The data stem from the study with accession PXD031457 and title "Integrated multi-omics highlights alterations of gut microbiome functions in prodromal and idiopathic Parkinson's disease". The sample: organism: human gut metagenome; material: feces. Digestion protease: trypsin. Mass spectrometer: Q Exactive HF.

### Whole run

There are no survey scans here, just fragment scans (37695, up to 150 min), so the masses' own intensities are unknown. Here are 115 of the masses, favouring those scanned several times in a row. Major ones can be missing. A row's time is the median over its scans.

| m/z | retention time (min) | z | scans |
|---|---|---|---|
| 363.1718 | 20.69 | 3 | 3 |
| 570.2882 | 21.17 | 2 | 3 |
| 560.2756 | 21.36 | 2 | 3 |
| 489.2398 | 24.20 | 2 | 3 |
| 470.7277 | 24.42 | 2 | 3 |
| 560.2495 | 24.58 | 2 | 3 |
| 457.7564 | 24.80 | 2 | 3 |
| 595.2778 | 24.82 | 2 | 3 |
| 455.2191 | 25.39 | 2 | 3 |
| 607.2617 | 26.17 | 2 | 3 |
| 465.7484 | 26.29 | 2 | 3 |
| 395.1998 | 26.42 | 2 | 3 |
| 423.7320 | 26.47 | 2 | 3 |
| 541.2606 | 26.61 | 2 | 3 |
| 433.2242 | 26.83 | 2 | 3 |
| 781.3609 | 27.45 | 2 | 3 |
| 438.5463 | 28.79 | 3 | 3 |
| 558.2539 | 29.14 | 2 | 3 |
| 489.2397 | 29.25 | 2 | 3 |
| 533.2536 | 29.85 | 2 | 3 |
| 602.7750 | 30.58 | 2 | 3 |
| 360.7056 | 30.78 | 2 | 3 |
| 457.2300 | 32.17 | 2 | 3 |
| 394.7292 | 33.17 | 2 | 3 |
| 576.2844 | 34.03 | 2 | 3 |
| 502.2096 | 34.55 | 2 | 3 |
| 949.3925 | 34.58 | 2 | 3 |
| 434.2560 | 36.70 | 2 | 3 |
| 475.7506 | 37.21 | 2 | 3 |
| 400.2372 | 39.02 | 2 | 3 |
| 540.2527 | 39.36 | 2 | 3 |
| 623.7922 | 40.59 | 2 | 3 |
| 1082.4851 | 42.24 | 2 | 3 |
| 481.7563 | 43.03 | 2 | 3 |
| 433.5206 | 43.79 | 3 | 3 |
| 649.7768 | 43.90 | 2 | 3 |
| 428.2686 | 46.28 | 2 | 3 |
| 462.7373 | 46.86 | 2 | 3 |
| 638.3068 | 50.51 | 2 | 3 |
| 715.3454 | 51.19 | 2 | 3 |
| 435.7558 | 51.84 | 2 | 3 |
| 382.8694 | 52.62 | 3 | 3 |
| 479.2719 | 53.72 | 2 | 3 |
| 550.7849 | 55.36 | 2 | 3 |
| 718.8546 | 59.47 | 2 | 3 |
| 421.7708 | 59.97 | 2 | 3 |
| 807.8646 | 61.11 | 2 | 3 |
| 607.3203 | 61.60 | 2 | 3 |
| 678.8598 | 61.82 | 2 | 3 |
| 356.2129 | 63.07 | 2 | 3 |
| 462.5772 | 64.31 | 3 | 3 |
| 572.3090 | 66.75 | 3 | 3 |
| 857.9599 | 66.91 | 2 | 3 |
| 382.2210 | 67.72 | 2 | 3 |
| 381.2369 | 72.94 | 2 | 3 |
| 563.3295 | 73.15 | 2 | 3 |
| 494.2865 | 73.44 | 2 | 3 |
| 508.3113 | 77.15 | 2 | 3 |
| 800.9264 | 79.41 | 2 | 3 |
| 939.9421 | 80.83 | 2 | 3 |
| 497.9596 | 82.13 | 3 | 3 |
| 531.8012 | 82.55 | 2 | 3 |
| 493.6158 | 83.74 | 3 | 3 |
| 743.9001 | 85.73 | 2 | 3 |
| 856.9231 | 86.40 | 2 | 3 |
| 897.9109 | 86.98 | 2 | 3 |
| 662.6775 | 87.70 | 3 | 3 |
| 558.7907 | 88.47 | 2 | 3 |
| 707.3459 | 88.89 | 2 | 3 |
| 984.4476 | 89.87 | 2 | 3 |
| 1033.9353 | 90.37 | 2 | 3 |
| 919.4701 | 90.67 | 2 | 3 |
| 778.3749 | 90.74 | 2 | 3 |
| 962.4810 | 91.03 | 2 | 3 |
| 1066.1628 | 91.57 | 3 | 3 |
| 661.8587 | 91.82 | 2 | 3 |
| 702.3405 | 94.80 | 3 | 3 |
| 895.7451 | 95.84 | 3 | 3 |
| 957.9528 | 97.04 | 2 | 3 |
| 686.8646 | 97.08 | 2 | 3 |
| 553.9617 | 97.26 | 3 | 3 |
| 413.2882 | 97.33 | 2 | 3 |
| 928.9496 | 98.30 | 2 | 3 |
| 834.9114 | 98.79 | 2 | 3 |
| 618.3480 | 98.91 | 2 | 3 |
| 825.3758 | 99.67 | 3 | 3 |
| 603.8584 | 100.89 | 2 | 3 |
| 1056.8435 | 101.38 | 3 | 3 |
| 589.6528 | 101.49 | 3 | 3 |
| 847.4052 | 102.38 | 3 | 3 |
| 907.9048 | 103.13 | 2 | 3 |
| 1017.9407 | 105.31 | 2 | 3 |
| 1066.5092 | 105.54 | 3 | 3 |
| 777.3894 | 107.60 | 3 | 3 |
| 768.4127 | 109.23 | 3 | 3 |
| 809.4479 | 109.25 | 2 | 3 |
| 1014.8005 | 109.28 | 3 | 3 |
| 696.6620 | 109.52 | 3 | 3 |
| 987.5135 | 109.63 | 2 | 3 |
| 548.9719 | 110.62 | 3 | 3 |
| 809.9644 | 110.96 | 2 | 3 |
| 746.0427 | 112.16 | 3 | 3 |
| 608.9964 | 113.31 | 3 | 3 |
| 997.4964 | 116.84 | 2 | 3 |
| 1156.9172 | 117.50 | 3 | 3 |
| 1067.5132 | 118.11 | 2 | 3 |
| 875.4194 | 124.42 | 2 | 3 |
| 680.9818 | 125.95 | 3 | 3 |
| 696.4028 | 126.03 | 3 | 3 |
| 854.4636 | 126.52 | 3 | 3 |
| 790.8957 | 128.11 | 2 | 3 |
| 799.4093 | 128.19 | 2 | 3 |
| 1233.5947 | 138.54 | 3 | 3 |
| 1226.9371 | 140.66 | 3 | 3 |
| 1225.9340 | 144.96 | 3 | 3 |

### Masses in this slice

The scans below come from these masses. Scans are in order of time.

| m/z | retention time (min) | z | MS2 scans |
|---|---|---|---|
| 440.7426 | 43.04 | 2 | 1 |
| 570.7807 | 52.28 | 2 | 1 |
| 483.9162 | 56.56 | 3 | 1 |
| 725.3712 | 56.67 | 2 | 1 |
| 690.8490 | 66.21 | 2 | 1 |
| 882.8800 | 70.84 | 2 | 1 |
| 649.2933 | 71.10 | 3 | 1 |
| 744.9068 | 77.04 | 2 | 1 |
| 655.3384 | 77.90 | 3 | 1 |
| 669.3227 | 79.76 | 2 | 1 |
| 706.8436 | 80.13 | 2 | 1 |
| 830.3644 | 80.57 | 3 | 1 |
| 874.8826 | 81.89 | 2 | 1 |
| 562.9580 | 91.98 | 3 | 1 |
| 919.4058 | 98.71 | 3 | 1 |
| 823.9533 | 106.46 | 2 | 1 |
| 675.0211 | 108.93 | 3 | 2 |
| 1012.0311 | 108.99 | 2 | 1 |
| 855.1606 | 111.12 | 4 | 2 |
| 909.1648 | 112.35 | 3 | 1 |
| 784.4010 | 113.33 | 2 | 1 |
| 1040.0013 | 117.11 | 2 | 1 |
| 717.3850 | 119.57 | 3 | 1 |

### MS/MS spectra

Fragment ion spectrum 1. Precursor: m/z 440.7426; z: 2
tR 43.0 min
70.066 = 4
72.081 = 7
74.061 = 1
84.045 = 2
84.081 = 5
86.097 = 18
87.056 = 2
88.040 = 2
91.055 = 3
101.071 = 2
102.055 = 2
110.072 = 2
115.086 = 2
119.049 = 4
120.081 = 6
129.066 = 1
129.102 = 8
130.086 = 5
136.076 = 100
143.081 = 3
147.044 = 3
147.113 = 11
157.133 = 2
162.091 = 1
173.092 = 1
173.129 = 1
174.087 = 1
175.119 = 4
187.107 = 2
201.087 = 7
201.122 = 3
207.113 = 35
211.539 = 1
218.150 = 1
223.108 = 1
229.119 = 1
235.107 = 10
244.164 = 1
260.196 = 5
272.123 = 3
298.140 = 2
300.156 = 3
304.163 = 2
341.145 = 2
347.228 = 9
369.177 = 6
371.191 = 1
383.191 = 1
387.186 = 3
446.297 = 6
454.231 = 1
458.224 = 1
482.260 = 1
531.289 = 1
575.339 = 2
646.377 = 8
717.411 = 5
Likeliest peptide: YAAEVSIK
ID confidence: very strong, 99%
Ions assigned:
  147.113 y1 +K
  260.196 y2 +I
  347.228 y3 +S
  446.297 y4 +V
  575.339 y5 +E
  646.377 y6 +A
  717.411 y7 +A
  235.107 b2 +YA
  129.102 y1-H2O
  130.086 y1-NH3
  207.113 a2
  115.086 internal AA-CO
  143.081 internal AA
  173.092 internal AE-CO
  173.129 internal SI-CO
  187.107 internal VS
  201.087 internal AE
  201.122 internal SI
  229.119 internal EV
  272.123 internal AAE
  300.156 internal AEV
  371.191 internal AAEV
  387.186 internal AEVS
  72.081 V immonium
  84.045 E-H2O immonium
  84.081 K-NH3 immonium
  86.097 L/I immonium
  102.055 E immonium
  136.076 Y immonium

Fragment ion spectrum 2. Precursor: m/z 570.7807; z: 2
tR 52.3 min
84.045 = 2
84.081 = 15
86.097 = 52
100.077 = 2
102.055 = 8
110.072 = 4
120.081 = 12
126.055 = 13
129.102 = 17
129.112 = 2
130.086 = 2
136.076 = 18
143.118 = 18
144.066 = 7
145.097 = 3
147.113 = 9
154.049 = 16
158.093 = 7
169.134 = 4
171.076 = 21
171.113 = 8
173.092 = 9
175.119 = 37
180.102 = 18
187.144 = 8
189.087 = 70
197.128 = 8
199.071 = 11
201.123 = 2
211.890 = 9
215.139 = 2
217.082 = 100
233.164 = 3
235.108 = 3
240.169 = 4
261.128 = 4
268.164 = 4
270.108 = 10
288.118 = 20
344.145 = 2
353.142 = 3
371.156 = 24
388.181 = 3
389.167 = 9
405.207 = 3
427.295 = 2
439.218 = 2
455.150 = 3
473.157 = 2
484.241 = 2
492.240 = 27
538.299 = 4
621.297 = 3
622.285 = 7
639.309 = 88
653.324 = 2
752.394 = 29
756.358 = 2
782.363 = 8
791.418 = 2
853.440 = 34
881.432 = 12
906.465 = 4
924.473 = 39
Likeliest peptide: unidentified

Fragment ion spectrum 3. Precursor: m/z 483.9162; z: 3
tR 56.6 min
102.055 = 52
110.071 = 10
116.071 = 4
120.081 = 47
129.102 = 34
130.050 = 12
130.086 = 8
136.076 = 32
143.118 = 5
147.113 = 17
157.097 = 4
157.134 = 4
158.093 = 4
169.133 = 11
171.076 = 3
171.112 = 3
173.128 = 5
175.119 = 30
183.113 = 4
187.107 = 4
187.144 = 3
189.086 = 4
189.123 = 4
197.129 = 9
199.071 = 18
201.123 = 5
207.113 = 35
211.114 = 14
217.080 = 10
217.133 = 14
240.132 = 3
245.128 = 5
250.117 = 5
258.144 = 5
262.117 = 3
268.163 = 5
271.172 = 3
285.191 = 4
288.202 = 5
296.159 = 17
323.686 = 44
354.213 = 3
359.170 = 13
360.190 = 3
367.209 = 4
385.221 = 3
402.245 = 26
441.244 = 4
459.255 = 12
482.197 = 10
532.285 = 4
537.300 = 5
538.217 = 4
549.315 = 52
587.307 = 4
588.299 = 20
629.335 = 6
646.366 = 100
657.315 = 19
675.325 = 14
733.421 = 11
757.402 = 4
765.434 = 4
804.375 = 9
Likeliest peptide: KGVSSESEPFNLR
ID confidence: very strong, 99%
Ions assigned:
  175.119 y1 +R
  288.202 y2 +L
  402.245 y3 +N
  549.315 y4 +F
  646.366 y5 +P
  323.686 y5^2
  285.191 b3 +KGV
  459.255 b5 +SS
  588.299 b6 +E
  675.325 b7 +S
  804.375 b8 +E
  158.093 y1-NH3
  271.172 y2-NH3
  385.221 y3-NH3
  532.285 y4-NH3
  629.335 y5-NH3
  757.402 y6-H2O
  268.163 b3-NH3
  354.213 b4-H2O
  441.244 b5-H2O
  657.315 b7-H2O
  129.102 internal GV-CO
  157.097 internal GV
  187.107 internal VS
  189.086 internal SE-CO
  199.071 internal SE-H2O
  217.080 internal SE
  217.133 internal PF-CO
  245.128 internal PF
  262.117 internal FN
  359.170 internal PFN
  102.055 E immonium
  120.081 F immonium

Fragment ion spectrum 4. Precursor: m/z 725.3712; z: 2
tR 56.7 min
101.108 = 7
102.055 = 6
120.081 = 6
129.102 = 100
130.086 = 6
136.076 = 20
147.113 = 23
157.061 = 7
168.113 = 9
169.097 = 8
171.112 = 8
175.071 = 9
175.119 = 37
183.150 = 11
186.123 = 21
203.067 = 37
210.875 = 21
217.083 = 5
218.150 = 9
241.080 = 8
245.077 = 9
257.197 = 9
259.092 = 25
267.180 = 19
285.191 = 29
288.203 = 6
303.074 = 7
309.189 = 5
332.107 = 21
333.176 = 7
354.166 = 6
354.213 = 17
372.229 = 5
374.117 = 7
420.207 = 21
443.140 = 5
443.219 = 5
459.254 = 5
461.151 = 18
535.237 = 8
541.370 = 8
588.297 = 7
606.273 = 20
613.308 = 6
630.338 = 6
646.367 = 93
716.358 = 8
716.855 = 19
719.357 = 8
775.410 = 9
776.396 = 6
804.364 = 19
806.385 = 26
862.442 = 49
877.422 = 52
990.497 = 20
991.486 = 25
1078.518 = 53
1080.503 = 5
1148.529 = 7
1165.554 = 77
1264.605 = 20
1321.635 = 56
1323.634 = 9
Same neutral mass as scan 3, at another charge and at about the same time. The peaks in common include scan 3's b3, b5, b6, b8, y1, y2 and y5.
Likeliest peptide: KGVSSESEPFNLR
ID confidence: very strong, 99%
Ions assigned:
  175.119 y1 +R
  288.203 y2 +L
  646.367 y5 +PFN
  775.410 y6 +E
  862.442 y7 +S
  991.486 y8 +E
  1078.518 y9 +S
  1165.554 y10 +S
  1264.605 y11 +V
  1321.635 y12 +G
  186.123 b2 +KG
  285.191 b3 +V
  372.229 b4 +S
  459.254 b5 +S
  588.297 b6 +E
  804.364 b8 +SE
  1148.529 y10-NH3
  168.113 b2-H2O
  169.097 b2-NH3
  267.180 b3-H2O
  354.213 b4-H2O
  101.108 a1
  257.197 a3
  716.358 p-H2O^2
  716.855 p-NH3^2
  157.061 internal SS-H2O
  175.071 internal SS
  217.083 internal SE
  102.055 E immonium
  120.081 F immonium

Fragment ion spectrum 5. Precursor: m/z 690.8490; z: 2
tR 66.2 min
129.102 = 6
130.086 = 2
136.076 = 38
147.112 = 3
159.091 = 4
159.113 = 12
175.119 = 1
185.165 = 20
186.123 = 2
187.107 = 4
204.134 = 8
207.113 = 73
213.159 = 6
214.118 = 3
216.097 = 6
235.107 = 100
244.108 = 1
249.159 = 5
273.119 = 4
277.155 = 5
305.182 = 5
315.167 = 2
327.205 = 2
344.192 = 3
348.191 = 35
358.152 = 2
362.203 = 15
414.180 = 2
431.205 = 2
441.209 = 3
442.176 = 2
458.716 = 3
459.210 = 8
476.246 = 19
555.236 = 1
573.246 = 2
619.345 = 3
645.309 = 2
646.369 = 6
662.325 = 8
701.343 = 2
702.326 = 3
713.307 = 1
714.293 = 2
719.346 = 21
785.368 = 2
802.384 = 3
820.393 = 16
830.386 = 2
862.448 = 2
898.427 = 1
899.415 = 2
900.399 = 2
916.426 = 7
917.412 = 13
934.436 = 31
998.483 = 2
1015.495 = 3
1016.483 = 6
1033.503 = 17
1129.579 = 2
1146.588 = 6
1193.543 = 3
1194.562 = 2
Likeliest peptide: AYLVNTGWNGTGK
ID confidence: very strong, 99%
Ions assigned:
  147.112 y1 +K
  204.134 y2 +G
  305.182 y3 +T
  362.203 y4 +G
  476.246 y5 +N
  662.325 y6 +W
  719.346 y7 +G
  820.393 y8 +T
  934.436 y9 +N
  1033.503 y10 +V
  1146.588 y11 +L
  235.107 b2 +AY
  348.191 b3 +L
  129.102 y1-H2O
  130.086 y1-NH3
  186.123 y2-H2O
  187.107 y2-NH3
  344.192 y4-H2O
  702.326 y7-NH3
  802.384 y8-H2O
  916.426 y9-H2O
  917.412 y9-NH3
  458.716 y9-H2O^2
  459.210 y9-NH3^2
  1015.495 y10-H2O
  1016.483 y10-NH3
  207.113 a2
  185.165 internal LV-CO
  213.159 internal LV
  214.118 internal VN
  216.097 internal NT
  244.108 internal GW
  249.159 internal YL-CO
  273.119 internal NTG
  277.155 internal YL
  315.167 internal VNT
  327.205 internal LVN
  358.152 internal GWN
  136.076 Y immonium
  159.091 W immonium

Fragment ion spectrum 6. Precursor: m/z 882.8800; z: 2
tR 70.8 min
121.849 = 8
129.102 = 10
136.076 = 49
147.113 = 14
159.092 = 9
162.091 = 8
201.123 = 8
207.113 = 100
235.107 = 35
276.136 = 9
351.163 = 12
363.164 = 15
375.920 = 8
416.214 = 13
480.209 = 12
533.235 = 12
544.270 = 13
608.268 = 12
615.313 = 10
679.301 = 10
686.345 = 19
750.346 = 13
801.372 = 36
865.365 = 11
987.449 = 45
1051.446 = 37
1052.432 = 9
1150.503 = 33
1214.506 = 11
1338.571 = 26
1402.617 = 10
Likeliest peptide: SFQSTYWDAAQEGM[+15.9949]K
ID confidence: very strong, 99%
Ions assigned:
  147.113 y1 +K
  351.163 y3 +GM[+15.9949]
  480.209 y4 +E
  608.268 y5 +Q
  679.301 y6 +A
  750.346 y7 +A
  865.365 y8 +D
  1051.446 y9 +W
  1214.506 y10 +Y
  235.107 b2 +SF
  363.164 b3 +Q
  129.102 y1-H2O
  276.136 y2-H2O
  416.214 y4-CH4SO
  544.270 y5-CH4SO
  686.345 y7-CH4SO
  801.372 y8-CH4SO
  987.449 y9-CH4SO
  1150.503 y10-CH4SO
  533.235 b5-H2O
  207.113 a2
  136.076 Y immonium
  159.092 W immonium

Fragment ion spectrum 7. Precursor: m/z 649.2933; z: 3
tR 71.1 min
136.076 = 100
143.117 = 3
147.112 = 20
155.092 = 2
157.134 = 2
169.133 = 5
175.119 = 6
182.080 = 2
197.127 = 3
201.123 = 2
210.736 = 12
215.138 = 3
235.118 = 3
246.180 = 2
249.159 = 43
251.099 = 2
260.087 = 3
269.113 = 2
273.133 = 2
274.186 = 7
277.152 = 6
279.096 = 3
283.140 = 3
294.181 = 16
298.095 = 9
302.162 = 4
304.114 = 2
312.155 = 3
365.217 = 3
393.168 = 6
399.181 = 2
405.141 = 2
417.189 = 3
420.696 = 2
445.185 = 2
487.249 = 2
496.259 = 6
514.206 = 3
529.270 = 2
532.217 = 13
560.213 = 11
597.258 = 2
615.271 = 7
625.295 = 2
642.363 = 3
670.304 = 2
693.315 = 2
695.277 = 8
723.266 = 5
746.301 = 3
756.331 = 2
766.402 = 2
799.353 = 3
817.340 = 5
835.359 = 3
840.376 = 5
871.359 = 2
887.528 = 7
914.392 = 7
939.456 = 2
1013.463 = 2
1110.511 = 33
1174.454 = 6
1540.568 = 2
Likeliest peptide: LYDGSYHPVDSSEMAFK
ID confidence: very strong, 99%
Ions assigned:
  147.112 y1 +K
  294.181 y2 +F
  365.217 y3 +A
  496.259 y4 +M
  625.295 y5 +E
  799.353 y7 +SS
  914.392 y8 +D
  1013.463 y9 +V
  1110.511 y10 +P
  835.359 y15^2
  277.152 b2 +LY
  249.159 a2
  169.133 internal PV-CO
  197.127 internal PV
  235.118 internal HP
  251.099 internal SY
  260.087 internal DGS
  279.096 internal YD
  304.114 internal SSE
  312.155 internal PVD
  445.185 internal GSYH
  136.076 Y immonium

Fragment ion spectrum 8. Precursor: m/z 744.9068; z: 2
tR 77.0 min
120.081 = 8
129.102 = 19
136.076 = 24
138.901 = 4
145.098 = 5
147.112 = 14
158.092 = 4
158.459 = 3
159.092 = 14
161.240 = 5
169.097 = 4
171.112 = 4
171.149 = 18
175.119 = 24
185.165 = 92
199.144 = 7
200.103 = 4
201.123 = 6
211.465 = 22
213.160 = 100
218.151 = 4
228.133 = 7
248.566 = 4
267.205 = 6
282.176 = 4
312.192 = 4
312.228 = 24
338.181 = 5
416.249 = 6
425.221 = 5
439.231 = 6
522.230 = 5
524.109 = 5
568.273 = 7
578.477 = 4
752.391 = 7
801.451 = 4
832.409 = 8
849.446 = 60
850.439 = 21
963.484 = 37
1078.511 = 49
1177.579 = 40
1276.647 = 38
Likeliest peptide: VIVVDNPALETYR
ID confidence: very strong, 99%
Ions assigned:
  175.119 y1 +R
  338.181 y2 +Y
  439.231 y3 +T
  568.273 y4 +E
  752.391 y6 +AL
  849.446 y7 +P
  425.221 y7^2
  963.484 y8 +N
  1078.511 y9 +D
  1177.579 y10 +V
  1276.647 y11 +V
  213.160 b2 +VI
  312.228 b3 +V
  158.092 y1-NH3
  832.409 y7-NH3
  185.165 a2
  169.097 internal PA
  171.149 internal VV-CO
  199.144 internal VV
  136.076 Y immonium

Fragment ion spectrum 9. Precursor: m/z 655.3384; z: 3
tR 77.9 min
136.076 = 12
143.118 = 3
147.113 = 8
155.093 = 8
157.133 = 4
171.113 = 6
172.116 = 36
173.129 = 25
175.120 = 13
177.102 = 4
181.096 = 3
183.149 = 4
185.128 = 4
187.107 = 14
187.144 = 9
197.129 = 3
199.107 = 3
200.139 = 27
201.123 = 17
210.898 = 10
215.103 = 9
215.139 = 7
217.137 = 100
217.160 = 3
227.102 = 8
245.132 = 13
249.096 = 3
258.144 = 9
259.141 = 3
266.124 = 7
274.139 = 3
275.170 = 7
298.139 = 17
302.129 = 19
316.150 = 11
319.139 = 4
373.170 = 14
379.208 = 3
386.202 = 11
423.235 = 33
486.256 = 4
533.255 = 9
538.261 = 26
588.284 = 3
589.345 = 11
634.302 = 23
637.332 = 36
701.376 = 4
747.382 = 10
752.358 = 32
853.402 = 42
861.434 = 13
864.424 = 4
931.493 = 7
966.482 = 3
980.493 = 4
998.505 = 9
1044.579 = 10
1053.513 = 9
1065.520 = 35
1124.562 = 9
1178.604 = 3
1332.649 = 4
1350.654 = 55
Likeliest peptide: ISDVAKPEASLTDVDFTR
ID confidence: very strong, 99%
Ions assigned:
  175.120 y1 +R
  423.235 y3 +FT
  538.261 y4 +D
  637.332 y5 +V
  752.358 y6 +D
  853.402 y7 +T
  966.482 y8 +L
  1053.513 y9 +S
  1124.562 y10 +A
  1350.654 y12 +PE
  201.123 b2 +IS
  316.150 b3 +D
  486.256 b5 +VA
  998.505 b10
  259.141 y2-NH3
  1332.649 y12-H2O
  298.139 b3-H2O
  980.493 b10-H2O
  173.129 a2
  143.118 internal VA-CO
  171.113 internal VA
  187.107 internal DV-CO
  187.144 internal LT-CO
  197.129 internal LT-H2O
  199.107 internal PE-CO
  200.139 internal AK
  215.103 internal DV
  215.139 internal LT
  227.102 internal PE
  373.170 internal SDVA

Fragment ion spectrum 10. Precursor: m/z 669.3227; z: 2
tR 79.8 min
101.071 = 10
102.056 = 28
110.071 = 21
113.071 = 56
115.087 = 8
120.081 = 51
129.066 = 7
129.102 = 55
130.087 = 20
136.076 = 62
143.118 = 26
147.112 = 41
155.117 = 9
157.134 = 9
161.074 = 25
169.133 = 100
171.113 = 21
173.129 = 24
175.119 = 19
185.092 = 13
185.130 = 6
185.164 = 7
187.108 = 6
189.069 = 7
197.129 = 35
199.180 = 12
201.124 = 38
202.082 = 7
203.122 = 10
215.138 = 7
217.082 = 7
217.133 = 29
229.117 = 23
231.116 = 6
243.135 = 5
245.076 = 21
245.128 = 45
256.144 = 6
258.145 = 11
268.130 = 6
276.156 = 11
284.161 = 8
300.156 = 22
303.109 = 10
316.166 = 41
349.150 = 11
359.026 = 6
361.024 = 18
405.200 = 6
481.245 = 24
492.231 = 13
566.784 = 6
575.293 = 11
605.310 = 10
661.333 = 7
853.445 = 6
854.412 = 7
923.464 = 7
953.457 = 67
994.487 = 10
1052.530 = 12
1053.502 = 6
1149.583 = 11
Likeliest peptide: GMPVSNFLSEEK
ID confidence: very strong, 99%
Ions assigned:
  147.112 y1 +K
  276.156 y2 +E
  405.200 y3 +E
  492.231 y4 +S
  605.310 y5 +L
  953.457 y8 +SNF
  1052.530 y9 +V
  1149.583 y10 +P
  575.293 y10^2
  189.069 b2 +GM
  129.102 y1-H2O
  130.087 y1-NH3
  258.145 y2-H2O
  566.784 y10-NH3^2
  161.074 a2
  284.161 internal PVS
  349.150 internal SNF
  102.056 E immonium
  120.081 F immonium

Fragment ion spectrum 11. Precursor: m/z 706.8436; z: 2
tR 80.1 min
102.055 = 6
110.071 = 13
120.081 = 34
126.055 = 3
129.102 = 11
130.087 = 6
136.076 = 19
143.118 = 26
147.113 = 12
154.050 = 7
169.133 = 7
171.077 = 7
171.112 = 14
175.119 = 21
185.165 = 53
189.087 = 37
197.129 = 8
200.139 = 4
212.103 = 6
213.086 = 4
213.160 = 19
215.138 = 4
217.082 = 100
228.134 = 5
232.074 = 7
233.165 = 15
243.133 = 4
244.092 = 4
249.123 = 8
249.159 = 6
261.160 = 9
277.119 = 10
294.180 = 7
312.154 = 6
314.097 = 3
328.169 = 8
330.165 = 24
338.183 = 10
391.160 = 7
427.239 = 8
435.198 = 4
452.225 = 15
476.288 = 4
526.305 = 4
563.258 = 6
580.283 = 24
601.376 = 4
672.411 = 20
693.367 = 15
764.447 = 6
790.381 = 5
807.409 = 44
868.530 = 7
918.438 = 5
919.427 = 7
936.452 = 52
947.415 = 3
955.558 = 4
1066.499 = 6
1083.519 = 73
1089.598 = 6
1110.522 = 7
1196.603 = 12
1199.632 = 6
Likeliest peptide: no confident match

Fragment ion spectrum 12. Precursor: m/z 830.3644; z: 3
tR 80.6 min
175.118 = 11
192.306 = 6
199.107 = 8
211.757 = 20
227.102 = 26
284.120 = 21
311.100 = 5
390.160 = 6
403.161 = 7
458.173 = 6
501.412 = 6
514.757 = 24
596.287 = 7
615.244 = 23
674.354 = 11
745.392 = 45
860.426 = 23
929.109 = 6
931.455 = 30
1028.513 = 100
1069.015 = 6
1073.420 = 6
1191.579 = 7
Likeliest peptide: YM[+15.9949]FPM[+15.9949]GTPDPEYPADASQNGIR
ID confidence: strong, 90%
Ions assigned:
  175.118 y1 +R
  674.354 y6
  745.392 y7 +A
  860.426 y8 +D
  931.455 y9 +A
  1028.513 y10 +P
  514.757 y10^2
  1191.579 y11 +Y
  596.287 y11^2
  311.100 b2 +YM[+15.9949]
  458.173 b3 +F
  199.107 internal TP
  227.102 internal PE
  284.120 internal PAD
  403.161 internal PM[+15.9949]GT
  615.244 internal PM[+15.9949]GTPD

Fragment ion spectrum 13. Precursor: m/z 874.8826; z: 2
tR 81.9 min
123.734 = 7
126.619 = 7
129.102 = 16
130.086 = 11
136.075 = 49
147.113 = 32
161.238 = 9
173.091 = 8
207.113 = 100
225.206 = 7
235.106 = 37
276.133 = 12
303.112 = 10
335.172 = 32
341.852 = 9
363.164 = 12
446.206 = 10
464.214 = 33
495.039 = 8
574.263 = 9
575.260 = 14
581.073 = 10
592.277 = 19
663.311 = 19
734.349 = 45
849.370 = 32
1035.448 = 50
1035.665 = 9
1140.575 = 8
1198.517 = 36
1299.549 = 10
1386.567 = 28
Against scan 6, this peptide measures about 15.99 Da lighter. Shared peaks include scan 6's b2, b3 and y1. Moved by the same mass: that scan's y3 to 335.172, y4 to 464.214, y5 to 592.277, y6 to 663.311, y7 to 734.349.
Likeliest peptide: SFQSTYWDAAQEGMK
ID confidence: very strong, 99%
Ions assigned:
  147.113 y1 +K
  335.172 y3 +GM
  464.214 y4 +E
  592.277 y5 +Q
  663.311 y6 +A
  734.349 y7 +A
  849.370 y8 +D
  1035.448 y9 +W
  1198.517 y10 +Y
  1299.549 y11 +T
  235.106 b2 +SF
  363.164 b3 +Q
  129.102 y1-H2O
  130.086 y1-NH3
  446.206 y4-H2O
  574.263 y5-H2O
  207.113 a2
  276.133 internal FQ
  136.075 Y immonium

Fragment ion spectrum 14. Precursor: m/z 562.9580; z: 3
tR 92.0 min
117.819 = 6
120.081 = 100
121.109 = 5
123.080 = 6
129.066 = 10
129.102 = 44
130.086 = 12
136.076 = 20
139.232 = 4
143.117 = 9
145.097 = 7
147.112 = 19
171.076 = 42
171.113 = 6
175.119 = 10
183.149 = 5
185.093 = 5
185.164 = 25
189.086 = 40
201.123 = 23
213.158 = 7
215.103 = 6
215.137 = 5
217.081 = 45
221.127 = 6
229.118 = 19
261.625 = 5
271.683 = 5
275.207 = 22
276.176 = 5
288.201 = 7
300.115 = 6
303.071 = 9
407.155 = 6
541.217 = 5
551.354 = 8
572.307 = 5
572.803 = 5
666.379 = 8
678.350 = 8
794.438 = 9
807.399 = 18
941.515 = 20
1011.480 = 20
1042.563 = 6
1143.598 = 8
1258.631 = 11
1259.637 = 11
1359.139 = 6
Likeliest peptide: TDIVDTTFQDYIKK
ID confidence: very strong, 99%
Ions assigned:
  147.112 y1 +K
  275.207 y2 +K
  551.354 y4 +YI
  276.176 y4^2
  666.379 y5 +D
  794.438 y6 +Q
  941.515 y7 +F
  1042.563 y8 +T
  1143.598 y9 +T
  572.307 y9^2
  1258.631 y10 +D
  217.081 b2 +TD
  129.102 y1-H2O
  130.086 y1-NH3
  189.086 a2
  185.164 internal IV-CO
  201.123 internal DI-CO
  213.158 internal IV
  215.103 internal VD
  229.118 internal DI
  407.155 internal QDY
  120.081 F immonium
  136.076 Y immonium
  572.803 y9^2 isotope
  1259.637 y10 isotope

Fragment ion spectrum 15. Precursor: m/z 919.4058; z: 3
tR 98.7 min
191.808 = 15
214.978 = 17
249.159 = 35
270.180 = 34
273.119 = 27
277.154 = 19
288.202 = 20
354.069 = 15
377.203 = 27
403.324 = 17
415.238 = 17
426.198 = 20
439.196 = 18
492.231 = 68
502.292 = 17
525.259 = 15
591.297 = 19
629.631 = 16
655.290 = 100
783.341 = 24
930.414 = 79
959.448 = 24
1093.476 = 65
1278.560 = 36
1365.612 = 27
Likeliest peptide: GLVSNADGEDFVDASGQYFQYDTEK with an M+1 precursor
ID confidence: strong, 90%
Ions assigned:
  377.203 y3 +TEK
  492.231 y4 +D
  655.290 y5 +Y
  783.341 y6 +Q
  930.414 y7 +F
  1093.476 y8 +Y
  1278.560 y10 +GQ
  270.180 b3 +GLV
  525.259 b6-NH3
  273.119 internal SNA
  439.196 internal QYF

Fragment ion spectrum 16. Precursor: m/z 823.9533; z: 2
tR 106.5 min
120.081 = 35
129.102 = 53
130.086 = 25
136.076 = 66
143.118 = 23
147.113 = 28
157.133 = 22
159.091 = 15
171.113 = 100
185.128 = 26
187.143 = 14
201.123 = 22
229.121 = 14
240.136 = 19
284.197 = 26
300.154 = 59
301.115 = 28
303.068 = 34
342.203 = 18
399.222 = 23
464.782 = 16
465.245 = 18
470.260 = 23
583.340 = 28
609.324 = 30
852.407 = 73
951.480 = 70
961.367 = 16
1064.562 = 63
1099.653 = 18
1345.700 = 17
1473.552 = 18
Likeliest peptide: VAIADILVNEGYIEK
ID confidence: very strong, 99%
Ions assigned:
  147.113 y1 +K
  609.324 y5
  852.407 y7 +NE
  951.480 y8 +V
  1064.562 y9 +L
  171.113 b2 +VA
  284.197 b3 +I
  470.260 b5 +AD
  583.340 b6 +I
  129.102 y1-H2O
  130.086 y1-NH3
  1345.700 y12-H2O
  143.118 a2
  157.133 internal AI-CO
  185.128 internal AI
  201.123 internal DI-CO
  229.121 internal DI
  300.154 internal IAD
  301.115 internal NEG
  342.203 internal DIL
  136.076 Y immonium

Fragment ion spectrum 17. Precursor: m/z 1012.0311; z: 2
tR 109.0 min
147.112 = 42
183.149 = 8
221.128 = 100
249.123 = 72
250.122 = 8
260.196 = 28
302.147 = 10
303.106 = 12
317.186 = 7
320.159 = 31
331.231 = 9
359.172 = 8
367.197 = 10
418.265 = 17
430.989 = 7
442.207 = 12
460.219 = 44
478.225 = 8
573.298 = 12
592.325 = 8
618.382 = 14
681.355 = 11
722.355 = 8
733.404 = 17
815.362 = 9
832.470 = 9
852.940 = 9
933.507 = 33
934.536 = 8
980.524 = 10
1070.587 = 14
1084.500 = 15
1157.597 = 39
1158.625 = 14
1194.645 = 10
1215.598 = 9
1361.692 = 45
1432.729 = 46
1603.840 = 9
Likeliest peptide: TFATGIAGFSHTVDSLSAIK
ID confidence: very strong, 99%
Ions assigned:
  147.112 y1 +K
  260.196 y2 +I
  331.231 y3 +A
  418.265 y4 +S
  618.382 y6 +SL
  733.404 y7 +D
  832.470 y8 +V
  933.507 y9 +T
  1070.587 y10 +H
  1157.597 y11 +S
  1361.692 y13 +GF
  681.355 y13^2
  1432.729 y14 +A
  249.123 b2 +TF
  320.159 b3 +A
  478.225 b5 +TG
  302.147 b3-H2O
  460.219 b5-H2O
  573.298 b6-H2O
  221.128 a2

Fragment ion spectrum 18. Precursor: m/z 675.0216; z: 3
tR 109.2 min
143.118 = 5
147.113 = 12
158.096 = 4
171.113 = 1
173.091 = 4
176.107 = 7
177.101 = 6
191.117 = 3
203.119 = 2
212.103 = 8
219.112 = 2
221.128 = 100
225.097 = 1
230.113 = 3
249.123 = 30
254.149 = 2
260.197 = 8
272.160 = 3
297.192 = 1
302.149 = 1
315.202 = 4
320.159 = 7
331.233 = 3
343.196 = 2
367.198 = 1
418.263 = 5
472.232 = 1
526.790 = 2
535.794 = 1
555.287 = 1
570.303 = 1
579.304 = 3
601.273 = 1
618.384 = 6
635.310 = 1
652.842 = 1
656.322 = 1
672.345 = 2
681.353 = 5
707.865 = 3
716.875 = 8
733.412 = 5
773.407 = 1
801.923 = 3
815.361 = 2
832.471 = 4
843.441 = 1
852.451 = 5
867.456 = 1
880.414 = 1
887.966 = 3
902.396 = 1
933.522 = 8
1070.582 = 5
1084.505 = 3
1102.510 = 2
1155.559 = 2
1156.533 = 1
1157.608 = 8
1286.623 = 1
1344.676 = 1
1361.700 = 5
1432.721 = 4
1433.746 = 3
Same neutral mass as scan 17, at another charge and at about the same time. The peaks in common include that scan's y7, y8, y9, y10, y11, y13, y13^2 and y14.
Likeliest peptide: TFATGIAGFSHTVDSLSAIK
ID confidence: very strong, 99%
Ions assigned:
  147.113 y1 +K
  260.197 y2 +I
  331.233 y3 +A
  418.263 y4 +S
  618.384 y6 +SL
  733.412 y7 +D
  832.471 y8 +V
  933.522 y9 +T
  1070.582 y10 +H
  535.794 y10^2
  1157.608 y11 +S
  579.304 y11^2
  652.842 y12^2 +F
  1361.700 y13 +G
  681.353 y13^2
  1432.721 y14 +A
  716.875 y14^2
  773.407 y15^2 +I
  801.923 y16^2 +G
  852.451 y17^2 +T
  887.966 y18^2 +A
  249.123 b2 +TF
  320.159 b3 +A
  526.790 y10-H2O^2
  570.303 y11-H2O^2
  1344.676 y13-NH3
  672.345 y13-H2O^2
  707.865 y14-H2O^2
  843.441 y17-H2O^2
  302.149 b3-H2O
  221.128 a2
  143.118 internal GI-CO
  171.113 internal GI
  173.091 internal AT
  191.117 internal FA-CO
  212.103 internal ATG-H2O
  219.112 internal FA
  225.097 internal SH
  230.113 internal ATG
  254.149 internal TGI-H2O
  272.160 internal TGI
  343.196 internal ATGI

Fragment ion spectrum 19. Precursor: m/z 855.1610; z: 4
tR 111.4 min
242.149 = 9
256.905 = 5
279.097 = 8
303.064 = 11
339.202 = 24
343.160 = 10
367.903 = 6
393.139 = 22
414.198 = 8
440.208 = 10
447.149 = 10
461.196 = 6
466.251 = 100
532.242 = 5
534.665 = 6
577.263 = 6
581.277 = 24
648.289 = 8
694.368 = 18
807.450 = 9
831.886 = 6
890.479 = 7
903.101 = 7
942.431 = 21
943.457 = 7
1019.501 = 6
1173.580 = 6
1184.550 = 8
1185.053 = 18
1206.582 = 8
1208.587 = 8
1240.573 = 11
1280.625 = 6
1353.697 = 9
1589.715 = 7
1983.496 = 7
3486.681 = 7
Likeliest peptide: ALNDYAPIQSGIM[+15.9949]STIHAYTGDQM[+15.9949]ILDGPHR
ID confidence: strong, 90%
Ions assigned:
  466.251 y4
  581.277 y5 +D
  694.368 y6 +L
  807.450 y7 +I
  1589.715 y14
  1280.625 y23^2
  414.198 b4
  577.263 b5 +Y
  648.289 b6 +A
  890.479 y8-CH4SO
  242.149 internal IQ
  279.097 internal DY
  339.202 internal PIQ
  343.160 internal LND
  393.139 internal NDY

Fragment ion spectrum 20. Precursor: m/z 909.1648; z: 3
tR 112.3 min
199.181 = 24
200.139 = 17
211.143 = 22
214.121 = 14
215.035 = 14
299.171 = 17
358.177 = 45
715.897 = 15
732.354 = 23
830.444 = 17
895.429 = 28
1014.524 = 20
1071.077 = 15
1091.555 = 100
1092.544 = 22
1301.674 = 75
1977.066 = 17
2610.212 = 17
Likeliest peptide: LIPLM[+15.9949]IANALNDKPLPVYGTGENVR with an M+1 precursor
ID confidence: moderate, 80%
Also possible: LIP[+15.9949]LMIANALNDKPLPVYGTGENVR with an M+1 precursor (very weak, 10%)
Localization is not certain.
Ions assigned for the leading candidate:
  732.354 y7
  895.429 y8 +Y
  1091.555 y10 +PV
  1301.674 y12 +PL
  1014.524 y19^2
  1071.077 y20^2 +I
  358.177 y7-NH3^2
  199.181 a2
  211.143 internal IP
  214.121 internal NV
  299.171 internal IAN

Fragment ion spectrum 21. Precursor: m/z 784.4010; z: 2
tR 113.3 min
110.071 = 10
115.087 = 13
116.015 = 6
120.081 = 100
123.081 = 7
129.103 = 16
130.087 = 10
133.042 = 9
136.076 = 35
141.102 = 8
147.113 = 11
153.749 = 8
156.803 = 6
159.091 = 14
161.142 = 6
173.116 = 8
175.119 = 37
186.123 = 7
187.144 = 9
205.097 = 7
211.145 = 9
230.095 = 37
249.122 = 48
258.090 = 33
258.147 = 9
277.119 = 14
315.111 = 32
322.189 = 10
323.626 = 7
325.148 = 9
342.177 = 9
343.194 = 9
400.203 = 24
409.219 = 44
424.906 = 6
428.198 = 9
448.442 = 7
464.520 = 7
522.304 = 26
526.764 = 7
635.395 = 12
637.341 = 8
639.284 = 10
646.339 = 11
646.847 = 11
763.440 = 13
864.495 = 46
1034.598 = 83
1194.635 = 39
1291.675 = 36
Likeliest peptide: FEPC[+57.0215]GLTQLISFR
ID confidence: very strong, 99%
Ions assigned:
  175.119 y1 +R
  322.189 y2 +F
  409.219 y3 +S
  522.304 y4 +I
  635.395 y5 +L
  763.440 y6 +Q
  864.495 y7 +T
  1034.598 y9 +GL
  1194.635 y10 +C[+57.0215]
  1291.675 y11 +P
  646.339 y11^2
  277.119 b2 +FE
  637.341 y11-H2O^2
  249.122 a2
  230.095 internal PC[+57.0215]-CO
  258.090 internal PC[+57.0215]
  315.111 internal PC[+57.0215]G
  428.198 internal PC[+57.0215]GL
  120.081 F immonium
  133.042 C(cam) immonium

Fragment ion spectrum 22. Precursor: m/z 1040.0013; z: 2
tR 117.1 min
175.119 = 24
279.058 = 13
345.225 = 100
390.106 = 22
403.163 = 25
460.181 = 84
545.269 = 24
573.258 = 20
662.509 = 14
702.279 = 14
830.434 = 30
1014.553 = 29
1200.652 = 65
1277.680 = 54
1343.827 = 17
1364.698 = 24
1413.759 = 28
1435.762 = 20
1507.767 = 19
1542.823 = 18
Likeliest peptide: C[+57.0215]NDFGAGGVSVAIGELADGLR with an M+1 precursor
ID confidence: strong, 90%
Ions assigned:
  175.119 y1 +R
  345.225 y3 +GL
  830.434 y8
  1014.553 y10 +AI
  1200.652 y12 +SV
  1413.759 y15 +GGV
  390.106 b3 +C[+57.0215]ND

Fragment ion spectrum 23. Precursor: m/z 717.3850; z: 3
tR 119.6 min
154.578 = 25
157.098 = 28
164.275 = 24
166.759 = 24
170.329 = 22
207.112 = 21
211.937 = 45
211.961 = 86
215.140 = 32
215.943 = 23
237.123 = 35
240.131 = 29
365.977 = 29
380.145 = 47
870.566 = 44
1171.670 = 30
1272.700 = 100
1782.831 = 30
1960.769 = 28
Likeliest peptide: GVTYDVELTADDLKELIVR with an M+1 precursor
ID confidence: weak, 60%
Ions assigned:
  870.566 y7
  1171.670 y10 +ADD
  1272.700 y11 +T
  157.098 b2 +GV
  240.131 b3-H2O
  380.145 internal TYD

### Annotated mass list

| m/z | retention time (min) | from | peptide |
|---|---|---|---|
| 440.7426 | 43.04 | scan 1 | YAAEVSIK |
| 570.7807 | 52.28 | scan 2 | not assigned |
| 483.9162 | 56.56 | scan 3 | KGVSSESEPFNLR |
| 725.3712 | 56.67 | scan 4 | KGVSSESEPFNLR |
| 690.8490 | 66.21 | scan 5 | AYLVNTGWNGTGK |
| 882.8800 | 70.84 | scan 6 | SFQSTYWDAAQEGM[+15.9949]K |
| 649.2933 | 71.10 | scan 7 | LYDGSYHPVDSSEMAFK |
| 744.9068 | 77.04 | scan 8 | VIVVDNPALETYR |
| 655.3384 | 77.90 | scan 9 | ISDVAKPEASLTDVDFTR |
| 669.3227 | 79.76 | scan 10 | GMPVSNFLSEEK |
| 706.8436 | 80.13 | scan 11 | not assigned |
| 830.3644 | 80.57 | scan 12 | YM[+15.9949]FPM[+15.9949]GTPDPEYPADASQNGIR |
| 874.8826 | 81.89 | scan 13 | SFQSTYWDAAQEGMK |
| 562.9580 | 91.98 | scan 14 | TDIVDTTFQDYIKK |
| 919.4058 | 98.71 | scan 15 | GLVSNADGEDFVDASGQYFQYDTEK with an M+1 precursor |
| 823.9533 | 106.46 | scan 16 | VAIADILVNEGYIEK |
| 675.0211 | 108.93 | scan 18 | TFATGIAGFSHTVDSLSAIK |
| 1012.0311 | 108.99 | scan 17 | TFATGIAGFSHTVDSLSAIK |
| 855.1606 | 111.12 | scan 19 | ALNDYAPIQSGIM[+15.9949]STIHAYTGDQM[+15.9949]ILDGPHR |
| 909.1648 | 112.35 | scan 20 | LIPLM[+15.9949]IANALNDKPLPVYGTGENVR with an M+1 precursor (site uncertain) |
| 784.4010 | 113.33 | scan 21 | FEPC[+57.0215]GLTQLISFR |
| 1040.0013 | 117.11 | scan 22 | C[+57.0215]NDFGAGGVSVAIGELADGLR with an M+1 precursor |
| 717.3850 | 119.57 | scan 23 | GVTYDVELTADDLKELIVR with an M+1 precursor (uncertain) |